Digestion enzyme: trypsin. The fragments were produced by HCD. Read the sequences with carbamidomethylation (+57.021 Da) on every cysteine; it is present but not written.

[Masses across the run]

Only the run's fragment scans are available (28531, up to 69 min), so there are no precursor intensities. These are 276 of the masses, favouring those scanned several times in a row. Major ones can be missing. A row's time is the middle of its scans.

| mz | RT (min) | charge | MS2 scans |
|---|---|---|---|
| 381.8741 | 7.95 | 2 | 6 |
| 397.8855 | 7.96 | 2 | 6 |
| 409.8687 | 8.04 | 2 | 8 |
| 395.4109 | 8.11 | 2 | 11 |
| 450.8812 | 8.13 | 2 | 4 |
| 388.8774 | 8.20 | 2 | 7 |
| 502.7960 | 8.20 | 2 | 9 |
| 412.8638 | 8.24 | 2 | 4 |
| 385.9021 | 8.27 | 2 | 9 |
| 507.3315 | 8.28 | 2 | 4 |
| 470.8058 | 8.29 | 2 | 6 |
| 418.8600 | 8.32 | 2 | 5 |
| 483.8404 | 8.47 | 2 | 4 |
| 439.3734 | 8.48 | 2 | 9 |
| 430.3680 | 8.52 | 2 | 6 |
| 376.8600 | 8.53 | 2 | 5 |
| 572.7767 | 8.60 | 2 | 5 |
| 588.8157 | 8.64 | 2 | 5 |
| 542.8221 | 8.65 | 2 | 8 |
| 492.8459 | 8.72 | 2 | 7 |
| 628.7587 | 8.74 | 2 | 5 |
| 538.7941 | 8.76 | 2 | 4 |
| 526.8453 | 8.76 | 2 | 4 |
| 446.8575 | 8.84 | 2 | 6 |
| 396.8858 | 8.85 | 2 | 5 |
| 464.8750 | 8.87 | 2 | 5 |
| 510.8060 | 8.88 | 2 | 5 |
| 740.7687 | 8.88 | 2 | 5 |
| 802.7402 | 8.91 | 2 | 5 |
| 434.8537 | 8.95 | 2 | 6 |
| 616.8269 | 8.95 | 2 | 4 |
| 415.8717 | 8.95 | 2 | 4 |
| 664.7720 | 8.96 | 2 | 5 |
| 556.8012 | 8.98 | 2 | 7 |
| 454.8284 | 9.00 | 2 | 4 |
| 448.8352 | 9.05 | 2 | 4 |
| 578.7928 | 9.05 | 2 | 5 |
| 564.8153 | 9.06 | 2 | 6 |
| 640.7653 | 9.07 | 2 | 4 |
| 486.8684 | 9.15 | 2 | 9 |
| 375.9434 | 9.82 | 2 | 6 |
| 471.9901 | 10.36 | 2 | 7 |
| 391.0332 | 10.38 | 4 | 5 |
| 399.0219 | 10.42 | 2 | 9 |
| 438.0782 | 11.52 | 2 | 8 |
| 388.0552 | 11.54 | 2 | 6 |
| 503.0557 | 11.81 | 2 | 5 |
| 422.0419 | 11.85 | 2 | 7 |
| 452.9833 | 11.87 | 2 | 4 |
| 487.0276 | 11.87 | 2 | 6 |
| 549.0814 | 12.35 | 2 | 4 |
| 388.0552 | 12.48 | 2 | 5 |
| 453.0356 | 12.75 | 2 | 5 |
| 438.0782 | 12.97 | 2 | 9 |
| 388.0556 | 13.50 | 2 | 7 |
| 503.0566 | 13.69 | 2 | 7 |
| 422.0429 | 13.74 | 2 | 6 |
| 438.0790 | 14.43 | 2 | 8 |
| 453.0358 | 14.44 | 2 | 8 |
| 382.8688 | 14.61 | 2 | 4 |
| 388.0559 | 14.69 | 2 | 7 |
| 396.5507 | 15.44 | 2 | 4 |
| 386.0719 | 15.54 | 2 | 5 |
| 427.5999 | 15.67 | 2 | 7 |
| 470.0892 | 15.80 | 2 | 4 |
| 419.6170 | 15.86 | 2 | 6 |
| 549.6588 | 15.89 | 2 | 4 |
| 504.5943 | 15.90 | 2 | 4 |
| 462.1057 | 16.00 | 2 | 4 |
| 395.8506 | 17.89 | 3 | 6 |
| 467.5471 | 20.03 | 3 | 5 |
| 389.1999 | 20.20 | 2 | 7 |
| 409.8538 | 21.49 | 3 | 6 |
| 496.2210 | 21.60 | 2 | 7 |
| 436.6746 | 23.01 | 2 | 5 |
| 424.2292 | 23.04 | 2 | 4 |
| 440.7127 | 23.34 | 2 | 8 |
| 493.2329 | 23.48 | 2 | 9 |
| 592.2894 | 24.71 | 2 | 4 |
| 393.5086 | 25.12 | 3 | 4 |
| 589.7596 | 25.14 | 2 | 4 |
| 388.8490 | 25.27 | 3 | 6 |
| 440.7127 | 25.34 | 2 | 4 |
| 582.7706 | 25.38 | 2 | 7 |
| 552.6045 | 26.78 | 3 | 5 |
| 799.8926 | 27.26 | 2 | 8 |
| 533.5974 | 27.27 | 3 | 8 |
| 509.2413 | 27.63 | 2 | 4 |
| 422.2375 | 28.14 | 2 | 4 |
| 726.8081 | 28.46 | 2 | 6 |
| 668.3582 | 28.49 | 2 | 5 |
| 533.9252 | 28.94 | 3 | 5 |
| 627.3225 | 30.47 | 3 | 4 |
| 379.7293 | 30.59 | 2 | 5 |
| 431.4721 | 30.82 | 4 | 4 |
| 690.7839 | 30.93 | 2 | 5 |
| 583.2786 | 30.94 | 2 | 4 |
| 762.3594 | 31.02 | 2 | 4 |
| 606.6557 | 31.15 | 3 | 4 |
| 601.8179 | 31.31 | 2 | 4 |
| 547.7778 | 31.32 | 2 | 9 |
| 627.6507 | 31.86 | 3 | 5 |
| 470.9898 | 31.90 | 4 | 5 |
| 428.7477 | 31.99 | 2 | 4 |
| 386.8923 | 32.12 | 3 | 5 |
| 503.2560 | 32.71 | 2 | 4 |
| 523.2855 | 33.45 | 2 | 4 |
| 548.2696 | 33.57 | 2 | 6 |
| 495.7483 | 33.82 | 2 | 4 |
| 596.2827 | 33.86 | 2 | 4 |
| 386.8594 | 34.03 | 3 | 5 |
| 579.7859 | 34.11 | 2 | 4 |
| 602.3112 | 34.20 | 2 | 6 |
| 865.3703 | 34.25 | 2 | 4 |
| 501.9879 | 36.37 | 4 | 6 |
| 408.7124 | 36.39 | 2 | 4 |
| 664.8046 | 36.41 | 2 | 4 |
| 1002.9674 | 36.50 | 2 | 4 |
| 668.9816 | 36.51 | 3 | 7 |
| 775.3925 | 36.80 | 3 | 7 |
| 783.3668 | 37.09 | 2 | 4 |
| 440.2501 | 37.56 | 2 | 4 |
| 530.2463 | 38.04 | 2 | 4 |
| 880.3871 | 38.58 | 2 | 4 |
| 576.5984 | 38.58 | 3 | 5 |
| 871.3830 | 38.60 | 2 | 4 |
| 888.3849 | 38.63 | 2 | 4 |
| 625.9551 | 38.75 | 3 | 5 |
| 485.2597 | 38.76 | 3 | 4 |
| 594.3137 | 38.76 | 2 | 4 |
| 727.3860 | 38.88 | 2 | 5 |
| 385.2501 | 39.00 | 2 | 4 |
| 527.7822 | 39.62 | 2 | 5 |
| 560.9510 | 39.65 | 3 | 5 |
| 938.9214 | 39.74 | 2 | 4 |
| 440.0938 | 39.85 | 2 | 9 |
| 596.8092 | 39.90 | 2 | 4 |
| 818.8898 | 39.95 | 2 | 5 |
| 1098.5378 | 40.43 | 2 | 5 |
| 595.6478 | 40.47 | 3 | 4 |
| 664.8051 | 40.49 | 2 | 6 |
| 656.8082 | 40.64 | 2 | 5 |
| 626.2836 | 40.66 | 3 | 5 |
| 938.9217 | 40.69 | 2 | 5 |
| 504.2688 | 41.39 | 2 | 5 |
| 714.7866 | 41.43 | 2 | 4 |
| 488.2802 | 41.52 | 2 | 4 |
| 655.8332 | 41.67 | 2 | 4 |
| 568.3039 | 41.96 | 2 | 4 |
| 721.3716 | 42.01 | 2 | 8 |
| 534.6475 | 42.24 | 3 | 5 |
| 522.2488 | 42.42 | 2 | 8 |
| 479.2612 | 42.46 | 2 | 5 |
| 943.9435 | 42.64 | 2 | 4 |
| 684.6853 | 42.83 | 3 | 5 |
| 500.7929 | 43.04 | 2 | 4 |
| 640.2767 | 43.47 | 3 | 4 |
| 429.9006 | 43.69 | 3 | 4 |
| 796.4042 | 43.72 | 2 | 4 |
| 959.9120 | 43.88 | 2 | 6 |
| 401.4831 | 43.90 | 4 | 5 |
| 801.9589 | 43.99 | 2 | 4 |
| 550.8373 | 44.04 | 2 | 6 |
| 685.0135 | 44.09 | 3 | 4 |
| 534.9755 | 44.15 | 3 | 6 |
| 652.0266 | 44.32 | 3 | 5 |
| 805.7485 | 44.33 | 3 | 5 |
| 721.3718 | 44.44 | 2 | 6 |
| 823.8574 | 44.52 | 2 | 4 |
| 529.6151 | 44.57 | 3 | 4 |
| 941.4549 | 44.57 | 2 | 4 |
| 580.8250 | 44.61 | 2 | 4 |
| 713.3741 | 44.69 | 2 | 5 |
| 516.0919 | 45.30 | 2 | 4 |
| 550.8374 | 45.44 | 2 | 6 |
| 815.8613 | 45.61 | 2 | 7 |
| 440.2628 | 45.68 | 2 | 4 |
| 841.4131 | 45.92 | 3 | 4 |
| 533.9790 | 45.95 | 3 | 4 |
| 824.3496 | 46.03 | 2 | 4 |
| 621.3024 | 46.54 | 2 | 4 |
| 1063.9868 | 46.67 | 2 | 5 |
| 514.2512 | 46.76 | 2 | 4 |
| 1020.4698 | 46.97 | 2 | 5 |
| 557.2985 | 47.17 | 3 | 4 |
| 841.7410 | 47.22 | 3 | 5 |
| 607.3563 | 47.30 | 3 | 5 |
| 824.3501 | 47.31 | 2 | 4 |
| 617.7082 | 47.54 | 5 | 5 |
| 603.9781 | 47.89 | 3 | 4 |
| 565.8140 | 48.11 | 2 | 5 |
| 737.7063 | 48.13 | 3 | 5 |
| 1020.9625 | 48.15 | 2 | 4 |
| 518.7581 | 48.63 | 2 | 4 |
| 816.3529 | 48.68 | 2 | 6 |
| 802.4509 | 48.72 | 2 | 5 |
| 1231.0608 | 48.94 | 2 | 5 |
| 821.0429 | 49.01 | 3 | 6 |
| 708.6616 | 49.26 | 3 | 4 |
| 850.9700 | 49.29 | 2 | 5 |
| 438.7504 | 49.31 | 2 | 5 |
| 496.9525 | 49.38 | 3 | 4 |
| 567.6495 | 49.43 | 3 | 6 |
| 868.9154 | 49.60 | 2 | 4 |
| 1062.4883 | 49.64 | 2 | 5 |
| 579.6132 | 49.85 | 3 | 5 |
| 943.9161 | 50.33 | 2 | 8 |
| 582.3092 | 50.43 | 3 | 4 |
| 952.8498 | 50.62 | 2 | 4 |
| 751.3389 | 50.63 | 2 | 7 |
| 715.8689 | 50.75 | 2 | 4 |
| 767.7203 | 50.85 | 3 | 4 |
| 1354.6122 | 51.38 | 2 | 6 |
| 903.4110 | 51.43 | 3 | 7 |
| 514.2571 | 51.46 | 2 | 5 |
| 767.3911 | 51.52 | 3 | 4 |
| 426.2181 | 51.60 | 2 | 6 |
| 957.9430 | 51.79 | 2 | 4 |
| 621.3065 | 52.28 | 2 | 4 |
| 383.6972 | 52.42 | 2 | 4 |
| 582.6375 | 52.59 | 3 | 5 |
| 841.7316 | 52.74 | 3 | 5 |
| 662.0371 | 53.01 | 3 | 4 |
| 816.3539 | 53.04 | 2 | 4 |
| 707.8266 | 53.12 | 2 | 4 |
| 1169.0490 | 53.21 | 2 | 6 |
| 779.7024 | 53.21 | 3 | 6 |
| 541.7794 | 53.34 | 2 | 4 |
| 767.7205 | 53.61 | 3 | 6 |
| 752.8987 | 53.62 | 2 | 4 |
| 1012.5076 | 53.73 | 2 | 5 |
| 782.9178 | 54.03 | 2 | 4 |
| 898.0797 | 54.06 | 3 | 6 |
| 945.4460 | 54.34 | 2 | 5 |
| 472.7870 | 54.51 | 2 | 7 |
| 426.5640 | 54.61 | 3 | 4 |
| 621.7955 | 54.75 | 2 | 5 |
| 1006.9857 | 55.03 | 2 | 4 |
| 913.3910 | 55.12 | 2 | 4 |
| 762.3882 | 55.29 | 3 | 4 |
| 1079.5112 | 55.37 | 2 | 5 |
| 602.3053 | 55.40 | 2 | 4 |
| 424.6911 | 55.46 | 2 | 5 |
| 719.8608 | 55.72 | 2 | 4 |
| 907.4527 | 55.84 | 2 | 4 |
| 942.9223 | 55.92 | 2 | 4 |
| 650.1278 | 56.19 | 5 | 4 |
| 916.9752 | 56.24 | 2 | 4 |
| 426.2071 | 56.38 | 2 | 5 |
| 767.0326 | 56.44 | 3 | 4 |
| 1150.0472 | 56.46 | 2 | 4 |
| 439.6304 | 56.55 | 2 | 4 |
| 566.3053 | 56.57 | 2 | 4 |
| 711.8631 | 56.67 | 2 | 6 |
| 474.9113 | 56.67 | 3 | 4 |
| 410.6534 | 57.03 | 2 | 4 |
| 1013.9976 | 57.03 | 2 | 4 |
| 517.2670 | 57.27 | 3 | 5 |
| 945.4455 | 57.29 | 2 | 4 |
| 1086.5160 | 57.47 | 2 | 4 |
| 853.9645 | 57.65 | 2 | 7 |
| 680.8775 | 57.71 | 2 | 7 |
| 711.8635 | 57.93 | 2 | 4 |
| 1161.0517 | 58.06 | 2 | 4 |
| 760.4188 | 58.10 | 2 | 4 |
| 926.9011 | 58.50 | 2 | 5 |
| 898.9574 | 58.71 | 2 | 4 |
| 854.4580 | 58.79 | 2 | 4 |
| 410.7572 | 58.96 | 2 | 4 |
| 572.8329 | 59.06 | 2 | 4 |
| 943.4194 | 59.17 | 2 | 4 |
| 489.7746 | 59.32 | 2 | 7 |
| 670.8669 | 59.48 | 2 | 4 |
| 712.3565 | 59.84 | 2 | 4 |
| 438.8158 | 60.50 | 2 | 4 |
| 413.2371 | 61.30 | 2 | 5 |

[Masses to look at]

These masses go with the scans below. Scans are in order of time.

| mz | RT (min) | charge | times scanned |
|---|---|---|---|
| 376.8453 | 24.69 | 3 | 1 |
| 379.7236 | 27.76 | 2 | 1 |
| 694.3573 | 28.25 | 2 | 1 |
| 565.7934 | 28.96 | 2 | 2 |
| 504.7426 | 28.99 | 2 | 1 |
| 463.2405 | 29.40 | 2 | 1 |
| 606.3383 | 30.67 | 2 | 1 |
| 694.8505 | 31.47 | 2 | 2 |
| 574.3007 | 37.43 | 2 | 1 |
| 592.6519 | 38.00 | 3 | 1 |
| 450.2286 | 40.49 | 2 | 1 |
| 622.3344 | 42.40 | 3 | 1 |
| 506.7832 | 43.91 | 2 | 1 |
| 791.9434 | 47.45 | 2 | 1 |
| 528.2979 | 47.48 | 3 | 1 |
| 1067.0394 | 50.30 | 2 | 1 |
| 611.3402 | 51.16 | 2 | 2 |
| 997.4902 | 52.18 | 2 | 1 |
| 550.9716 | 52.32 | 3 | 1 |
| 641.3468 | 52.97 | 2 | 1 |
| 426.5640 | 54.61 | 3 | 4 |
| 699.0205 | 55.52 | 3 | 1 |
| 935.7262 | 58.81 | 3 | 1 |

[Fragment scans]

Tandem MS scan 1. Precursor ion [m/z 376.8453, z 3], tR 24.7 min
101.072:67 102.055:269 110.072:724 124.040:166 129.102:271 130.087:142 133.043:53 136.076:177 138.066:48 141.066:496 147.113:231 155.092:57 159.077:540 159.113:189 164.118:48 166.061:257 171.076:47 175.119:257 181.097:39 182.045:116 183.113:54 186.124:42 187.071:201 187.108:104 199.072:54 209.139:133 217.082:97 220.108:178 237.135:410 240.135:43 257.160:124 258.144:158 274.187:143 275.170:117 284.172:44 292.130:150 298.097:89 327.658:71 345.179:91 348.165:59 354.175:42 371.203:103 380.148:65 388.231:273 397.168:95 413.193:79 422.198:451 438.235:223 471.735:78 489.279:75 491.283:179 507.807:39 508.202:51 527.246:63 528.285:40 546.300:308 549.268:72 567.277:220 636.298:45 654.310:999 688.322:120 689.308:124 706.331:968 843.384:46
Assignments:
y1 175.119
y2 274.187
y3 388.231
y4 489.279
y5 546.300
y6 706.331
y7 843.384
y7++ 422.198
y8++ 471.735
b2 187.071
y2-NH3 257.160
y3-NH3 371.203
y5-H2O 528.285
y6-H2O 688.322
y6-NH3 689.308
y7-H2O++ 413.193
y9-H2O++ 527.246
a2 159.077
a3 258.144
internal VH-CO 209.139
internal VH 237.135
internal HC 298.097
internal VHC 397.168
immonium E 102.055
immonium H 110.072
immonium C(cam) 133.043
Top candidate: GEVHCGTNVR (0.99)

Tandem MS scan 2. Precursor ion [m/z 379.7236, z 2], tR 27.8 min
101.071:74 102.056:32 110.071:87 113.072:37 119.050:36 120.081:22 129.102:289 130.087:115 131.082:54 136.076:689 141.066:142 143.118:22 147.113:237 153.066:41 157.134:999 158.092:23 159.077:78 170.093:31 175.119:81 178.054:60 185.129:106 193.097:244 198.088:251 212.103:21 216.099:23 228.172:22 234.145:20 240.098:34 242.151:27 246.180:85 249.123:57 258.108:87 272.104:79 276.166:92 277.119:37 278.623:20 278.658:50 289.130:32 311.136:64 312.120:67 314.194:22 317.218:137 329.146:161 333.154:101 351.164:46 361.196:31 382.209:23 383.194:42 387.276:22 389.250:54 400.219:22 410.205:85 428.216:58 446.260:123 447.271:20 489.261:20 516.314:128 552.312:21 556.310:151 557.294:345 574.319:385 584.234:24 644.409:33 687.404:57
Assignments:
y1 147.113
y2 246.180
y3 317.218
y4 446.260
y5 574.319
y6 687.404
b2 185.129
y1-H2O 129.102
y1-NH3 130.087
y2-H2O 228.172
y5-H2O 556.310
y5-NH3 557.294
y5-H2O++ 278.658
a2 157.134
internal QE-H2O 240.098
internal IQ 242.151
internal QE 258.108
internal QEA-H2O 311.136
internal QEA 329.146
internal QEAV 428.216
immonium Q 101.071
immonium E 102.056
Top candidate: AIQEAVK (0.98)

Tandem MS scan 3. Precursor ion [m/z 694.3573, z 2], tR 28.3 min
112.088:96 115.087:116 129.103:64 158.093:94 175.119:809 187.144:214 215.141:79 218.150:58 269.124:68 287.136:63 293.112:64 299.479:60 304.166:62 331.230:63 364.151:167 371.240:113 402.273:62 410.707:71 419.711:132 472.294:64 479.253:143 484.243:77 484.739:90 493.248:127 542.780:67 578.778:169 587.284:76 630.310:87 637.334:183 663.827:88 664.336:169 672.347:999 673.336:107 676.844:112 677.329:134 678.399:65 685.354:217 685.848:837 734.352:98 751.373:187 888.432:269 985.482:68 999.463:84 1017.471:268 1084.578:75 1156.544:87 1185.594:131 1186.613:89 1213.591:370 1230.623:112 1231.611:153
Assignments:
y1 175.119
y2 304.166
y7 888.432
y8 1017.471
y9++ 587.284
b2 215.141
b3 371.240
b5 637.334
b6 751.373
b7++ 419.711
b8 985.482
b8++ 493.248
b9++ 542.780
b10 1213.591
y1-NH3 158.093
y2-NH3 287.136
y8-H2O 999.463
y9-NH3 1156.544
y9-NH3++ 578.778
b6-NH3 734.352
b7-H2O++ 410.707
b8-H2O++ 484.243
b8-NH3++ 484.739
a2 187.144
a10 1185.594
precursor-H2O++ 685.354
precursor-NH3++ 685.848
immonium R-NH3 112.088
Top candidate: TLREHNSFVER (0.99)

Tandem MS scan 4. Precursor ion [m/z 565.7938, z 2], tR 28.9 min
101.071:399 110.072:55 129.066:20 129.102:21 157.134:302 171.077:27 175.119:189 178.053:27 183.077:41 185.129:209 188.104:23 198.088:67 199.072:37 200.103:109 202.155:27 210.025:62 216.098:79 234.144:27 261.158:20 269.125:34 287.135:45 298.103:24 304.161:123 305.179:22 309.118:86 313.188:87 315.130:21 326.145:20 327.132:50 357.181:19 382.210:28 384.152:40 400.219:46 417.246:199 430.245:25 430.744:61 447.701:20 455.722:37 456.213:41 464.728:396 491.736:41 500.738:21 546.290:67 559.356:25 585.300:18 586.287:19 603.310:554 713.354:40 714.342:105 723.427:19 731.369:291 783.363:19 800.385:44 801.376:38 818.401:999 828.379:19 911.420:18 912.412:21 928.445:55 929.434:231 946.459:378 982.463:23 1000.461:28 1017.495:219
Assignments:
y1 175.119
y2 304.161
y3 417.246
y4 546.290
y5 603.310
y6 731.369
y7 818.401
y8 946.459
y9 1017.495
b2 185.129
b3 313.188
b4 400.219
b6 585.300
b7 714.342
y2-NH3 287.135
y5-NH3 586.287
y6-H2O 713.354
y6-H2O++ 357.181
y7-H2O 800.385
y7-NH3 801.376
y8-H2O 928.445
y8-NH3 929.434
y8-H2O++ 464.728
y9-NH3 1000.461
y9-NH3++ 500.738
b4-H2O 382.210
a2 157.134
internal QS-CO 188.104
internal QS-H2O 198.088
internal AQ 200.103
internal QS 216.098
internal QGE 315.130
immonium Q 101.071
Top candidate: LAQSQGEIER (0.99)

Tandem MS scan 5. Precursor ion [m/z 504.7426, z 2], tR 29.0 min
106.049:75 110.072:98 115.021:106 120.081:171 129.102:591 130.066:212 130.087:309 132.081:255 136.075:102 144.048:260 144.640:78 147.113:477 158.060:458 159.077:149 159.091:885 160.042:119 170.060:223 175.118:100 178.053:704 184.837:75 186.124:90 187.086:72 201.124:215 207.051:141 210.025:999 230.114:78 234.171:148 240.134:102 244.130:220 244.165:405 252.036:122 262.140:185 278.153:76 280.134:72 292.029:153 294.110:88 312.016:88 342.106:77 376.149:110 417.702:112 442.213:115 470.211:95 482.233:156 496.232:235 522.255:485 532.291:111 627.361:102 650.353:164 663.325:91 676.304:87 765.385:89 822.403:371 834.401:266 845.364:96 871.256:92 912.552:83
Assignments:
y1 147.113
y2 262.140
y4 522.255
y5 650.353
y6 765.385
y7 822.403
y1-H2O 129.102
y1-NH3 130.087
y2-H2O 244.130
b4-NH3 470.211
precursor-NH3++ 496.232
internal PYD 376.149
immonium Y 136.075
immonium W 159.091
Top candidate: WGDKPYDK (0.99)

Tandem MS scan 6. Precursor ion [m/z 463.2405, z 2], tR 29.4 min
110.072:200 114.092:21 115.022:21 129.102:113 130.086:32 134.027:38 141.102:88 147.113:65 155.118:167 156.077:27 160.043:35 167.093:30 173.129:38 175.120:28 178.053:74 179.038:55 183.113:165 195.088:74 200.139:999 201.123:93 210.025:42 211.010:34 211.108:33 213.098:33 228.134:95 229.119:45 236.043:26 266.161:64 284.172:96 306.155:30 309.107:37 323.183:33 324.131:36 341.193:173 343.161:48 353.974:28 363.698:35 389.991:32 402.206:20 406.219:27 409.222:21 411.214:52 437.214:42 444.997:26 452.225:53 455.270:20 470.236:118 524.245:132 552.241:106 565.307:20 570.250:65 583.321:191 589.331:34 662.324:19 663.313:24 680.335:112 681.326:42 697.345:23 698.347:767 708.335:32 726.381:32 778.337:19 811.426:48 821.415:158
Assignments:
y1 147.113
y2 284.172
y3 341.193
y4 470.236
y5 583.321
y6 698.347
y7 811.426
y7++ 406.219
b2 228.134
b3 343.161
y1-H2O 129.102
y1-NH3 130.086
y2-H2O 266.161
y3-H2O 323.183
y4-H2O 452.225
y5-H2O 565.307
y6-H2O 680.335
y6-NH3 681.326
b2-NH3 211.108
a2 200.139
internal GH-CO 167.093
internal GH 195.088
internal ID-CO 201.123
internal ID 229.119
internal EGH 324.131
internal LEGH 437.214
immonium H 110.072
Top candidate: NIDLEGHK (0.99)

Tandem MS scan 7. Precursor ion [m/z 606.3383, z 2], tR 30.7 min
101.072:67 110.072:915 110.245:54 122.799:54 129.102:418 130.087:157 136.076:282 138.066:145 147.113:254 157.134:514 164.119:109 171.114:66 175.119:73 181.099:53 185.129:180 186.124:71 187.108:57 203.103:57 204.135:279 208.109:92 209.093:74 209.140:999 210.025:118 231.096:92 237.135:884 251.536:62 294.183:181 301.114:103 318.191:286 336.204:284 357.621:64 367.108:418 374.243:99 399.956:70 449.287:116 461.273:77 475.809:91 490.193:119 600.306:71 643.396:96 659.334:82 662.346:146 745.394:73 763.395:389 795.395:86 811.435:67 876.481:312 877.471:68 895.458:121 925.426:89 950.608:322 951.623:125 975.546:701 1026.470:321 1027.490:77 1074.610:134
Assignments:
y1 147.113
y2 204.135
y4 374.243
y5 461.273
y8 662.346
y9 763.395
y10 876.481
y11 975.546
y12 1074.610
b2 237.135
b3 336.204
b4 449.287
b10 895.458
y1-H2O 129.102
y1-NH3 130.087
y2-H2O 186.124
y2-NH3 187.108
b3-H2O 318.191
a2 209.140
internal GI 171.114
immonium H 110.072
Top candidate: HVVITGGSSGIGK (0.99)

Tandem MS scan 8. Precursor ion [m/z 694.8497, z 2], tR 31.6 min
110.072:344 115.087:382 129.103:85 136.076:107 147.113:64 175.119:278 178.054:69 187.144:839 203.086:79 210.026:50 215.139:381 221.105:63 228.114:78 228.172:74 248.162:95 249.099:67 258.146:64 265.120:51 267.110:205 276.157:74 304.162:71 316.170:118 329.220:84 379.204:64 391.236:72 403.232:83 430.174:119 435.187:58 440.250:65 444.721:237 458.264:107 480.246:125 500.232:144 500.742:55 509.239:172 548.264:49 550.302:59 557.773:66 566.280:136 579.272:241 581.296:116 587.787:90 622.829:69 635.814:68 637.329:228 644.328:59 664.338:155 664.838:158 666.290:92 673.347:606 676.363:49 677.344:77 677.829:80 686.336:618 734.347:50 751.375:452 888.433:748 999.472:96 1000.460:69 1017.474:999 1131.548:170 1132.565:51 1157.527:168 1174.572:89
Against scan 3, this peptide measures about 0.98 Da heavier. Recurring here: scan 3's b2, y1, y2, y7 and y8. Moved by the same mass, divided by the ion's charge: that scan's y9++ to 587.787.
Assignments:
y1 175.119
y2 304.162
y3 403.232
y4 550.302
y5 637.329
y6 751.375
y7 888.433
y7++ 444.721
y8 1017.474
y8++ 509.239
y9 1174.572
y9++ 587.787
y10++ 644.328
b2 215.139
y8-H2O 999.472
y8-NH3 1000.460
y8-H2O++ 500.232
y9-NH3 1157.527
y9-NH3++ 579.272
y10-NH3++ 635.814
a2 187.144
precursor-NH3++ 686.336
internal EH-H2O 249.099
internal EH 267.110
immonium H 110.072
Top candidate: TLR[Deamidated]EHNSFVER (0.90)

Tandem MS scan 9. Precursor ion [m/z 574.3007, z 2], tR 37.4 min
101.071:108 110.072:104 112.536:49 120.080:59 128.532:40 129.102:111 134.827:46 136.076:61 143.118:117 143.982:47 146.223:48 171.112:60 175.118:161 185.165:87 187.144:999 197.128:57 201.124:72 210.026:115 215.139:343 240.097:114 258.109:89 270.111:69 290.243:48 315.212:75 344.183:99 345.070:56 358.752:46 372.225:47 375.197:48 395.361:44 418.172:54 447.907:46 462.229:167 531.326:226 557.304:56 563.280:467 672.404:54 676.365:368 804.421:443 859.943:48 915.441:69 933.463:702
Assignments:
y1 175.118
y3 375.197
y4 462.229
y5 563.280
y6 676.365
y7 804.421
y8 933.463
b2 215.139
b3 344.183
y8-H2O 915.441
b2-H2O 197.128
a2 187.144
internal EQ-H2O 240.097
internal EQ 258.109
immonium Q 101.071
Top candidate: TLEQLTSAER (0.99)

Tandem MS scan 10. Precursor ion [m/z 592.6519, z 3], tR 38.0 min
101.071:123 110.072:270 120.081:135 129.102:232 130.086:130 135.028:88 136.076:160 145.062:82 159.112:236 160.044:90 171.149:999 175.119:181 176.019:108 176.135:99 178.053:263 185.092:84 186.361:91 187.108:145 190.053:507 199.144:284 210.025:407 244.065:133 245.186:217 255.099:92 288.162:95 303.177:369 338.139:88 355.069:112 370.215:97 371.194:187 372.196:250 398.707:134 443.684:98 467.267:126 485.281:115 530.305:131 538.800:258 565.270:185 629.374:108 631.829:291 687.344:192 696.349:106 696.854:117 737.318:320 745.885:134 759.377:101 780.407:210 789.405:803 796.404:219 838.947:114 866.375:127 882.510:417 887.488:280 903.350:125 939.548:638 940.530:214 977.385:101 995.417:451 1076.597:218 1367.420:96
Assignments:
y1 175.119
y2 303.177
y4 530.305
y5 629.374
y8 882.510
y9 939.548
y10 1076.597
y10++ 538.800
y12++ 631.829
y13++ 696.349
y14++ 745.885
y15++ 789.405
y16++ 838.947
b2 199.144
y13-H2O++ 687.344
y15-H2O++ 780.407
a2 171.149
internal VS-CO 159.112
internal VS 187.108
immonium Q 101.071
immonium H 110.072
y13++ isotope 696.854
Top candidate: VVSVEGEHGPGVVNLQR (0.99)

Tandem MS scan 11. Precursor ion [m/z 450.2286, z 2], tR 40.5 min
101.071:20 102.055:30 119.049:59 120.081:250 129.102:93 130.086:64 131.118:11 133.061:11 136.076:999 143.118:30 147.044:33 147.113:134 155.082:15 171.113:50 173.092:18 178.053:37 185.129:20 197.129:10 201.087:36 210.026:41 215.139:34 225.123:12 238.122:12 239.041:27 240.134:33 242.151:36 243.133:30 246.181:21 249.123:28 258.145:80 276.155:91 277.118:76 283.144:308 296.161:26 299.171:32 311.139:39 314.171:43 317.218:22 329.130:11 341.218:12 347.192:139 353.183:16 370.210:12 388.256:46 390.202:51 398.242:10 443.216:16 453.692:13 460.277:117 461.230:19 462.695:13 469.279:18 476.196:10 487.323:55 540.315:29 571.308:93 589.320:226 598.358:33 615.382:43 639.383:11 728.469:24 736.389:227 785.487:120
Assignments:
y1 147.113
y2 276.155
y3 347.192
y4 460.277
y5 589.320
y6 736.389
b2 311.139
y1-H2O 129.102
y1-NH3 130.086
y2-H2O 258.145
y5-H2O 571.308
a2 283.144
internal AE-CO 173.092
internal LA 185.129
internal AE 201.087
internal EL-CO 215.139
internal EL-H2O 225.123
internal EL 243.133
internal FE-CO 249.123
internal FE 277.118
internal ELA-H2O 296.161
internal ELA 314.171
internal FEL 390.202
internal ELAE 443.216
immonium E 102.055
immonium F 120.081
immonium Y 136.076
Top candidate: YFELAEK (0.98)
Likely interfering peptide: IGLQVAAVK [z=2] - b2 171.113, y2 246.181, y3 317.218, y4 388.256, y5 487.323, y6 615.382, y7 728.469, y8 785.487

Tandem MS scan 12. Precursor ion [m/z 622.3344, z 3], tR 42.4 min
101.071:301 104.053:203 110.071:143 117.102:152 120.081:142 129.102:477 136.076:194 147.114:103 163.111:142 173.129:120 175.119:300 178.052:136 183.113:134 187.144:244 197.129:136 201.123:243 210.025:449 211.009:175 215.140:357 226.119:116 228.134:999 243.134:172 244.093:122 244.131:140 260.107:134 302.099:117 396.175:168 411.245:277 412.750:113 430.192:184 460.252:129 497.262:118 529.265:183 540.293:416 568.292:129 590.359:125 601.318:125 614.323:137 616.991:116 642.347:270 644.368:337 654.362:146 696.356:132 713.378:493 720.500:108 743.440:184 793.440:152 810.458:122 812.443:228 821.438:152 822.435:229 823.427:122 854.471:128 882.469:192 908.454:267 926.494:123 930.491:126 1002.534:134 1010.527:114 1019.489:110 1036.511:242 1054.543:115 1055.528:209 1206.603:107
Assignments:
y1 175.119
y3 411.245
y4 540.293
b2 244.131
b4 430.192
b5 529.265
b6 642.347
b7 713.378
b8 812.443
y8-NH3 1036.511
y9-NH3++ 568.292
y10-NH3 1206.603
b2-H2O 226.119
b7-NH3 696.356
b12-H2O++ 654.362
internal DAD 302.099
immonium H 110.071
Top candidate: KDADVLAVQ[Deamidated]DLREHVR (0.85); or KDADVLAVQDLREHVR picked at isotope +1 (0.05)
Deamidation and a 13C precursor both add about 1 Da.

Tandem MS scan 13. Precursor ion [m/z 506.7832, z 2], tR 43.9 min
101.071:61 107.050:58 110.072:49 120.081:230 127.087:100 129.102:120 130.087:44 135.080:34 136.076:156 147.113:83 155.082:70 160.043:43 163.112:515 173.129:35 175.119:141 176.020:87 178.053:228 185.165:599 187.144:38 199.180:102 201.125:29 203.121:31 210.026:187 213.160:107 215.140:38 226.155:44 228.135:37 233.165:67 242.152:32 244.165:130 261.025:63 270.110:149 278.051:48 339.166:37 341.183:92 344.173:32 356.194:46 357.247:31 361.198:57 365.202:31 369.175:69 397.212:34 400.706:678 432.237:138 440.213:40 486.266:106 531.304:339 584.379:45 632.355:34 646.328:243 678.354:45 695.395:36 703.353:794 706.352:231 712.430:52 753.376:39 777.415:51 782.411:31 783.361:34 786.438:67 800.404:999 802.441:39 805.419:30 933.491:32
Assignments:
y1 175.119
y2 361.198
y3 432.237
y4 531.304
y5 646.328
y6 703.353
y7 800.404
y7++ 400.706
b2 213.160
y2-NH3 344.173
a2 185.165
internal PG-CO 127.087
internal PG 155.082
internal PGD 270.110
internal PGDV 369.175
internal PGDVA 440.213
Top candidate: VIPGDVAWR (0.99)

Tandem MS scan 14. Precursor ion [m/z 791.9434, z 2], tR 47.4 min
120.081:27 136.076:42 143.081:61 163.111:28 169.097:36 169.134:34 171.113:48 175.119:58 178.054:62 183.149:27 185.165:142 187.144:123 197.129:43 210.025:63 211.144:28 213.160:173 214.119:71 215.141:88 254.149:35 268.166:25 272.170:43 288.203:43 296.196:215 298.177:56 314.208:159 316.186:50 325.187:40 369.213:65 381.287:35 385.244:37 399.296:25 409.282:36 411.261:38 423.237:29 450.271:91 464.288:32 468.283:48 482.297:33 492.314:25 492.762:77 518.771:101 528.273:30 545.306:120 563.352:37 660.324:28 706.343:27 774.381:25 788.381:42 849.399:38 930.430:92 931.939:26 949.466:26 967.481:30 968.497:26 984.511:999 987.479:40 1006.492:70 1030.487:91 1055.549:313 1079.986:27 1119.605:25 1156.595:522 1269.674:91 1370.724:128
Assignments:
y1 175.119
y2 288.203
y4 545.306
y5 660.324
y6 788.381
y8 984.511
y8++ 492.762
y9 1055.549
y9++ 528.273
y10 1156.595
y11 1269.674
y12 1370.724
b2 213.160
b3 314.208
y8-NH3 967.481
b3-H2O 296.196
b4-H2O 409.282
a2 185.165
internal AP 169.097
internal PV-CO 169.134
internal LT-CO 187.144
internal PV 197.129
internal LT 215.141
internal APV 268.166
internal TIT-H2O 298.177
internal TIT 316.186
internal PVQ 325.187
internal TAPV 369.213
Top candidate: VLTITAPVQDQELR (0.99)

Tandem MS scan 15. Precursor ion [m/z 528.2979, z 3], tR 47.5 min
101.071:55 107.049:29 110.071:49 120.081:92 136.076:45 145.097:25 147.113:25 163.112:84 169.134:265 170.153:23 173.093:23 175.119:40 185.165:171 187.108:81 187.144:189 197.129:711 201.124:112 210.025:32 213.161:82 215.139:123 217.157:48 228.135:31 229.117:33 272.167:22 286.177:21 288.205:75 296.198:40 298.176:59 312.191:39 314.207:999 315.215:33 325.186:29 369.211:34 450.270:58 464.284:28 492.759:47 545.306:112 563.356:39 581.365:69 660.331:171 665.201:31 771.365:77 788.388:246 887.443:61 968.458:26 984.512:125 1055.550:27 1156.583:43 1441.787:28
Same neutral mass as scan 14, in a different charge state and at about the same time. Shared peaks include that scan's y2, y4, y5, y6, y8, y8++, y9 and y10.
Assignments:
y1 175.119
y2 288.205
y4 545.306
y5 660.331
y6 788.388
y8 984.512
y8++ 492.759
y9 1055.550
y10 1156.583
b2 213.161
b3 314.207
y6-NH3 771.365
b3-H2O 296.198
b6-H2O 581.365
a2 185.165
internal TA-CO 145.097
internal PV-CO 169.134
internal TA 173.093
internal LT-CO 187.144
internal PV 197.129
internal LT 215.139
internal VQ 228.135
internal ITA 286.177
internal PVQ 325.186
internal TAPV 369.211
immonium Q 101.071
Top candidate: VLTITAPVQDQELR (0.99)

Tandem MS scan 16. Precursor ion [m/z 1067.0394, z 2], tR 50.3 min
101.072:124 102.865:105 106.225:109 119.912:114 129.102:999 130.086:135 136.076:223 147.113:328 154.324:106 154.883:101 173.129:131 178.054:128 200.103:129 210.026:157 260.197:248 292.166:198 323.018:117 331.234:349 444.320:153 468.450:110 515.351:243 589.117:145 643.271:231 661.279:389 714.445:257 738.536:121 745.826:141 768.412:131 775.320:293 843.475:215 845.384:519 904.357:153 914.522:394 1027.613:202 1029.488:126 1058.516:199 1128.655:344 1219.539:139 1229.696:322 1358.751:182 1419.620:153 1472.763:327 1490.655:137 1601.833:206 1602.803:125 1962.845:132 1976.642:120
Assignments:
y1 147.113
y2 260.197
y3 331.234
y4 444.320
y5 515.351
y7 714.445
y8 843.475
y9 914.522
y10 1027.613
y11 1128.655
y12 1229.696
y13 1358.751
y14 1472.763
y15 1601.833
b5 661.279
b6 775.320
b7 904.357
b10 1219.539
b12 1419.620
b13 1490.655
b13++ 745.826
b15++ 845.384
y1-H2O 129.102
y1-NH3 130.086
b5-H2O 643.271
precursor-NH3++ 1058.516
internal AQ 200.103
internal YK 292.166
immonium Q 101.072
immonium Y 136.076
Top candidate: [Gln->pyro-Glu]-QEYKENETTLAEAQALAIK (0.99)

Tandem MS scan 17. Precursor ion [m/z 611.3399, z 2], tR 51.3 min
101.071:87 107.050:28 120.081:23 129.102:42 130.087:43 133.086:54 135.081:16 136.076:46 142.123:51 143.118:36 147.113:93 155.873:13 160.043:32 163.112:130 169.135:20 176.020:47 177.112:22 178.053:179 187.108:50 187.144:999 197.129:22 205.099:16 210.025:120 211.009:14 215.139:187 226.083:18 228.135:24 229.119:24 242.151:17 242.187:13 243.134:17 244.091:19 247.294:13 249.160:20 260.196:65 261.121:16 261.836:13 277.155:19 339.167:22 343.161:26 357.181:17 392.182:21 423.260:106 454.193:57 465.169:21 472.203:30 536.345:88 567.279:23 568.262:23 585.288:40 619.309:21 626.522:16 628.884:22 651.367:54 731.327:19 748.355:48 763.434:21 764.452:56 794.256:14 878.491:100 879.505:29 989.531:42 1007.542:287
Assignments:
y1 147.113
y2 260.196
y3 423.260
y4 536.345
y5 651.367
y6 764.452
y7 878.491
y8 1007.542
b2 215.139
y1-H2O 129.102
y1-NH3 130.087
y2-H2O 242.187
y8-H2O 989.531
b2-H2O 197.129
a2 187.144
internal EN-H2O 226.083
internal NL 228.135
internal LD 229.119
internal IE 243.134
internal EN 244.091
internal LY-CO 249.160
internal LY 277.155
internal NLD 343.161
internal DLY 392.182
internal ENLD 472.203
immonium Y 136.076
Top candidate: TIENLDLYLK (0.99)

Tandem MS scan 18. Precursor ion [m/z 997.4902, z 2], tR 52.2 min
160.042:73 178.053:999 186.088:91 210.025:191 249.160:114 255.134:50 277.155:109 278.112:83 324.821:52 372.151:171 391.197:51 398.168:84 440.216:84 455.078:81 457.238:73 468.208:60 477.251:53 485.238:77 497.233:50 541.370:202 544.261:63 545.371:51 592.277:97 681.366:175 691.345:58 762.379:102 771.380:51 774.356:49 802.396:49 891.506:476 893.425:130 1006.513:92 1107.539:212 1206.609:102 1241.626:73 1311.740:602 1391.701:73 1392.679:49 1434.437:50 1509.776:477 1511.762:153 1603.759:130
Assignments:
y4 477.251
y5 592.277
y6 691.345
y7 762.379
y8 893.425
y9 1006.513
y10 1107.539
y11 1206.609
y13 1391.701
y15 1603.759
y15++ 802.396
b2 277.155
b3 391.197
a2 249.160
internal PDGQ 398.168
internal PDGQV 497.233
Top candidate: IYNPDGQVTIMAVDCGLK (0.99)
Likely interfering peptide: ADANIPTAFSDPLPGPSAPR [z=2] - b4 372.151, b5 485.238, y7 681.366, y9 891.506, y15 1509.776

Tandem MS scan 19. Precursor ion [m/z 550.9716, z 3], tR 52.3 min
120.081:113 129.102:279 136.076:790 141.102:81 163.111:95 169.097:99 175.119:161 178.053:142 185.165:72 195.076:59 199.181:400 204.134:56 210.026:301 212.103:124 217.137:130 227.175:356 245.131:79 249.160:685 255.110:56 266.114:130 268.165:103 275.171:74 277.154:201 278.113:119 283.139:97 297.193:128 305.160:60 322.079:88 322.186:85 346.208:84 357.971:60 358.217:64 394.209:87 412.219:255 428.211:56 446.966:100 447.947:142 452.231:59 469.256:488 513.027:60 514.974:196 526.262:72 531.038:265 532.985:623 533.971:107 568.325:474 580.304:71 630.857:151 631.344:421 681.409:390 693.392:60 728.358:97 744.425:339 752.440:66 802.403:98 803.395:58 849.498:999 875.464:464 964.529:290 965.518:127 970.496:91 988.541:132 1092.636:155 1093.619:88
Assignments:
y1 175.119
y2 322.186
y3 469.256
y4 568.325
y5 681.409
y6 752.440
y7 849.498
y8 964.529
y9 1092.636
y11++ 630.857
b2 277.154
b7 802.403
b9 970.496
y2-NH3 305.160
y3-NH3 452.231
a2 249.160
internal PA-CO 141.102
internal PA 169.097
internal NP 212.103
internal YN 278.113
internal NPA 283.139
internal PAK 297.193
internal PAKD 412.219
immonium F 120.081
immonium Y 136.076
Top candidate: LYNPAKDPALVFFR (0.99)

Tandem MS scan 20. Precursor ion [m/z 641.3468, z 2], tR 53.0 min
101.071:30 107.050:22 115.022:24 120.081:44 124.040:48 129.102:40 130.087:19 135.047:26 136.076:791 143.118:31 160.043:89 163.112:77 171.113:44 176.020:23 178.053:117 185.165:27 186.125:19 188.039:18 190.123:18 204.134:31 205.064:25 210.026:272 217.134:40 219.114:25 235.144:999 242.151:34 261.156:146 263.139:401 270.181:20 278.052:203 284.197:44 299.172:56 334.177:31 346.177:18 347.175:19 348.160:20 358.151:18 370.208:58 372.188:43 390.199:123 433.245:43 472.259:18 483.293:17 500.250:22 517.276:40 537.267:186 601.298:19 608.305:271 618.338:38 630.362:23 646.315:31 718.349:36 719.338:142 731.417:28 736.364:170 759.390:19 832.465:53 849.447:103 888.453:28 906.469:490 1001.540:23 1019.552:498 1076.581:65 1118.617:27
Assignments:
y2 204.134
y3 261.156
y4 390.199
y5 537.267
y6 608.305
y7 736.364
y8 849.447
y9 906.469
y10 1019.552
y11 1118.617
b2 263.139
b4 433.245
y1-H2O 129.102
y1-NH3 130.087
y2-H2O 186.125
y4-H2O 372.188
y7-H2O 718.349
y7-NH3 719.338
y9-H2O 888.453
y10-H2O 1001.540
a2 235.144
internal LG-CO 143.118
internal LG 171.113
internal AF 219.114
internal LQ 242.151
internal VLG 270.181
internal LGL 284.197
internal GLQ 299.172
internal GLQA 370.208
immonium Q 101.071
immonium F 120.081
immonium Y 136.076
Top candidate: YVLGLQAFEGGK (0.99)

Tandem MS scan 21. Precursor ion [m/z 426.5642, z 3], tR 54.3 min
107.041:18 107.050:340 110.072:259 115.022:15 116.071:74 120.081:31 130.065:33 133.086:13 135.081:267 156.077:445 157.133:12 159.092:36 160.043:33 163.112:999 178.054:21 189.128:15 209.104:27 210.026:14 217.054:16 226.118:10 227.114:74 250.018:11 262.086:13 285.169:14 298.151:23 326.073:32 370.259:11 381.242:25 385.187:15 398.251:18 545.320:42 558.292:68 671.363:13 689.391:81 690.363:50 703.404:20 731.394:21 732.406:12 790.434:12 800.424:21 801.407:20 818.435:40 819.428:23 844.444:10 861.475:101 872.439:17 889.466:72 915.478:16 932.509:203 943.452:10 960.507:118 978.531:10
Assignments: -
Top candidate: no reliable match

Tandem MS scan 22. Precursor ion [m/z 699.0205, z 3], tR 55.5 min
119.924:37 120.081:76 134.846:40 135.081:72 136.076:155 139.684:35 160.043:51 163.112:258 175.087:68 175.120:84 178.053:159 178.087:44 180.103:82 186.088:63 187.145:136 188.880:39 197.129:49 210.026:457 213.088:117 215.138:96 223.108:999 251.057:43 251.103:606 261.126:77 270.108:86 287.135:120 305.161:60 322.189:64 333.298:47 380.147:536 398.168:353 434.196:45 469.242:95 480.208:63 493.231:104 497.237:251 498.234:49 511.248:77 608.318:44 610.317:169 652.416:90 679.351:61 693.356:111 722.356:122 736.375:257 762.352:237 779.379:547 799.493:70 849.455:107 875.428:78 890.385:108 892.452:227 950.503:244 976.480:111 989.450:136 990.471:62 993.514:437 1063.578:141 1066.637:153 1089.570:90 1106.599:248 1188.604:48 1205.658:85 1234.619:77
Assignments: -
Top candidate: not identified

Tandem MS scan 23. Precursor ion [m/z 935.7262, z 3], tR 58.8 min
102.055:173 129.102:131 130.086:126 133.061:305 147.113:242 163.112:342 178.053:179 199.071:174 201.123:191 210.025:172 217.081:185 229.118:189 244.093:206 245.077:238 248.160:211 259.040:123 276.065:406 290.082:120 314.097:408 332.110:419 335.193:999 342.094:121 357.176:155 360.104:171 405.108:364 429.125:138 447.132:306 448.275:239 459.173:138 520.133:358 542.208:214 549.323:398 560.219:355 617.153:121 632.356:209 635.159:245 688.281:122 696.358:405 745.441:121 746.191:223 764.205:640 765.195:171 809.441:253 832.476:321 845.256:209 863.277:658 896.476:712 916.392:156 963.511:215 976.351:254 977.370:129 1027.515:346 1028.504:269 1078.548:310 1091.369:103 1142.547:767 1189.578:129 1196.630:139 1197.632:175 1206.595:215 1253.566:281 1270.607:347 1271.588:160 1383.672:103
Assignments:
y1 147.113
y2 248.160
y3 335.193
y4 448.275
y5 549.323
y6 696.358
y7 809.441
y8 896.476
y9 1027.515
y10 1142.547
y11 1270.607
y12 1383.672
b2 276.065
b3 405.108
b4 520.133
b5 635.159
b6 764.205
b7 863.277
b8 976.351
b9 1091.369
y1-H2O 129.102
y1-NH3 130.086
y7-CH4SO 745.441
y8-CH4SO 832.476
y9-CH4SO 963.511
y10-CH4SO 1078.548
y11-CH4SO 1206.595
y11-NH3 1253.566
b5-H2O 617.153
b6-H2O 746.191
b7-H2O 845.256
internal SE-H2O 199.071
internal SL 201.123
internal SE 217.081
internal EV 229.118
internal QD 244.093
internal ED 245.077
internal CE 290.082
internal DSE-H2O 314.097
internal DSE 332.110
internal EDD-H2O 342.094
internal DLQ 357.176
internal EDD 360.104
internal DSED 447.132
internal DDEV 459.173
immonium E 102.055
Top candidate: DCEDDEVLDSEDLQDMSLM[Oxidation]TLSTK (0.99)

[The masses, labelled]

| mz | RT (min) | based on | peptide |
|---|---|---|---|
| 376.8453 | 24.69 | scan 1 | GEVHCGTNVR |
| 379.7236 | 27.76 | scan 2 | AIQEAVK |
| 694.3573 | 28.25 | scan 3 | TLREHNSFVER |
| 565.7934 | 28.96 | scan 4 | LAQSQGEIER |
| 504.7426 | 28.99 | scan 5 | WGDKPYDK |
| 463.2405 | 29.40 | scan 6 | NIDLEGHK |
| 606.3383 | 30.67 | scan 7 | HVVITGGSSGIGK |
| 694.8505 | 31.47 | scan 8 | TLR[Deamidated]EHNSFVER |
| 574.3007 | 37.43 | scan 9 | TLEQLTSAER |
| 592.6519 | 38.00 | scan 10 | VVSVEGEHGPGVVNLQR |
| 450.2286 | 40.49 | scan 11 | YFELAEK |
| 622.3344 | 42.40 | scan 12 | KDADVLAVQ[Deamidated]DLREHVR |
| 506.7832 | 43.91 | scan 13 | VIPGDVAWR |
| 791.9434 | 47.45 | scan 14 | VLTITAPVQDQELR |
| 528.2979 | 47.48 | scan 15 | VLTITAPVQDQELR |
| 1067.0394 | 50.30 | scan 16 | [Gln->pyro-Glu]-QEYKENETTLAEAQALAIK |
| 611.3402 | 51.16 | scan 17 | TIENLDLYLK |
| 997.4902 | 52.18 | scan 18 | IYNPDGQVTIMAVDCGLK |
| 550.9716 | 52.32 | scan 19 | LYNPAKDPALVFFR |
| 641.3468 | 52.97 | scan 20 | YVLGLQAFEGGK |
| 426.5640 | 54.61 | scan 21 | unassigned |
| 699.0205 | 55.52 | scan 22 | unassigned |
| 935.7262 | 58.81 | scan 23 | DCEDDEVLDSEDLQDMSLM[Oxidation]TLSTK |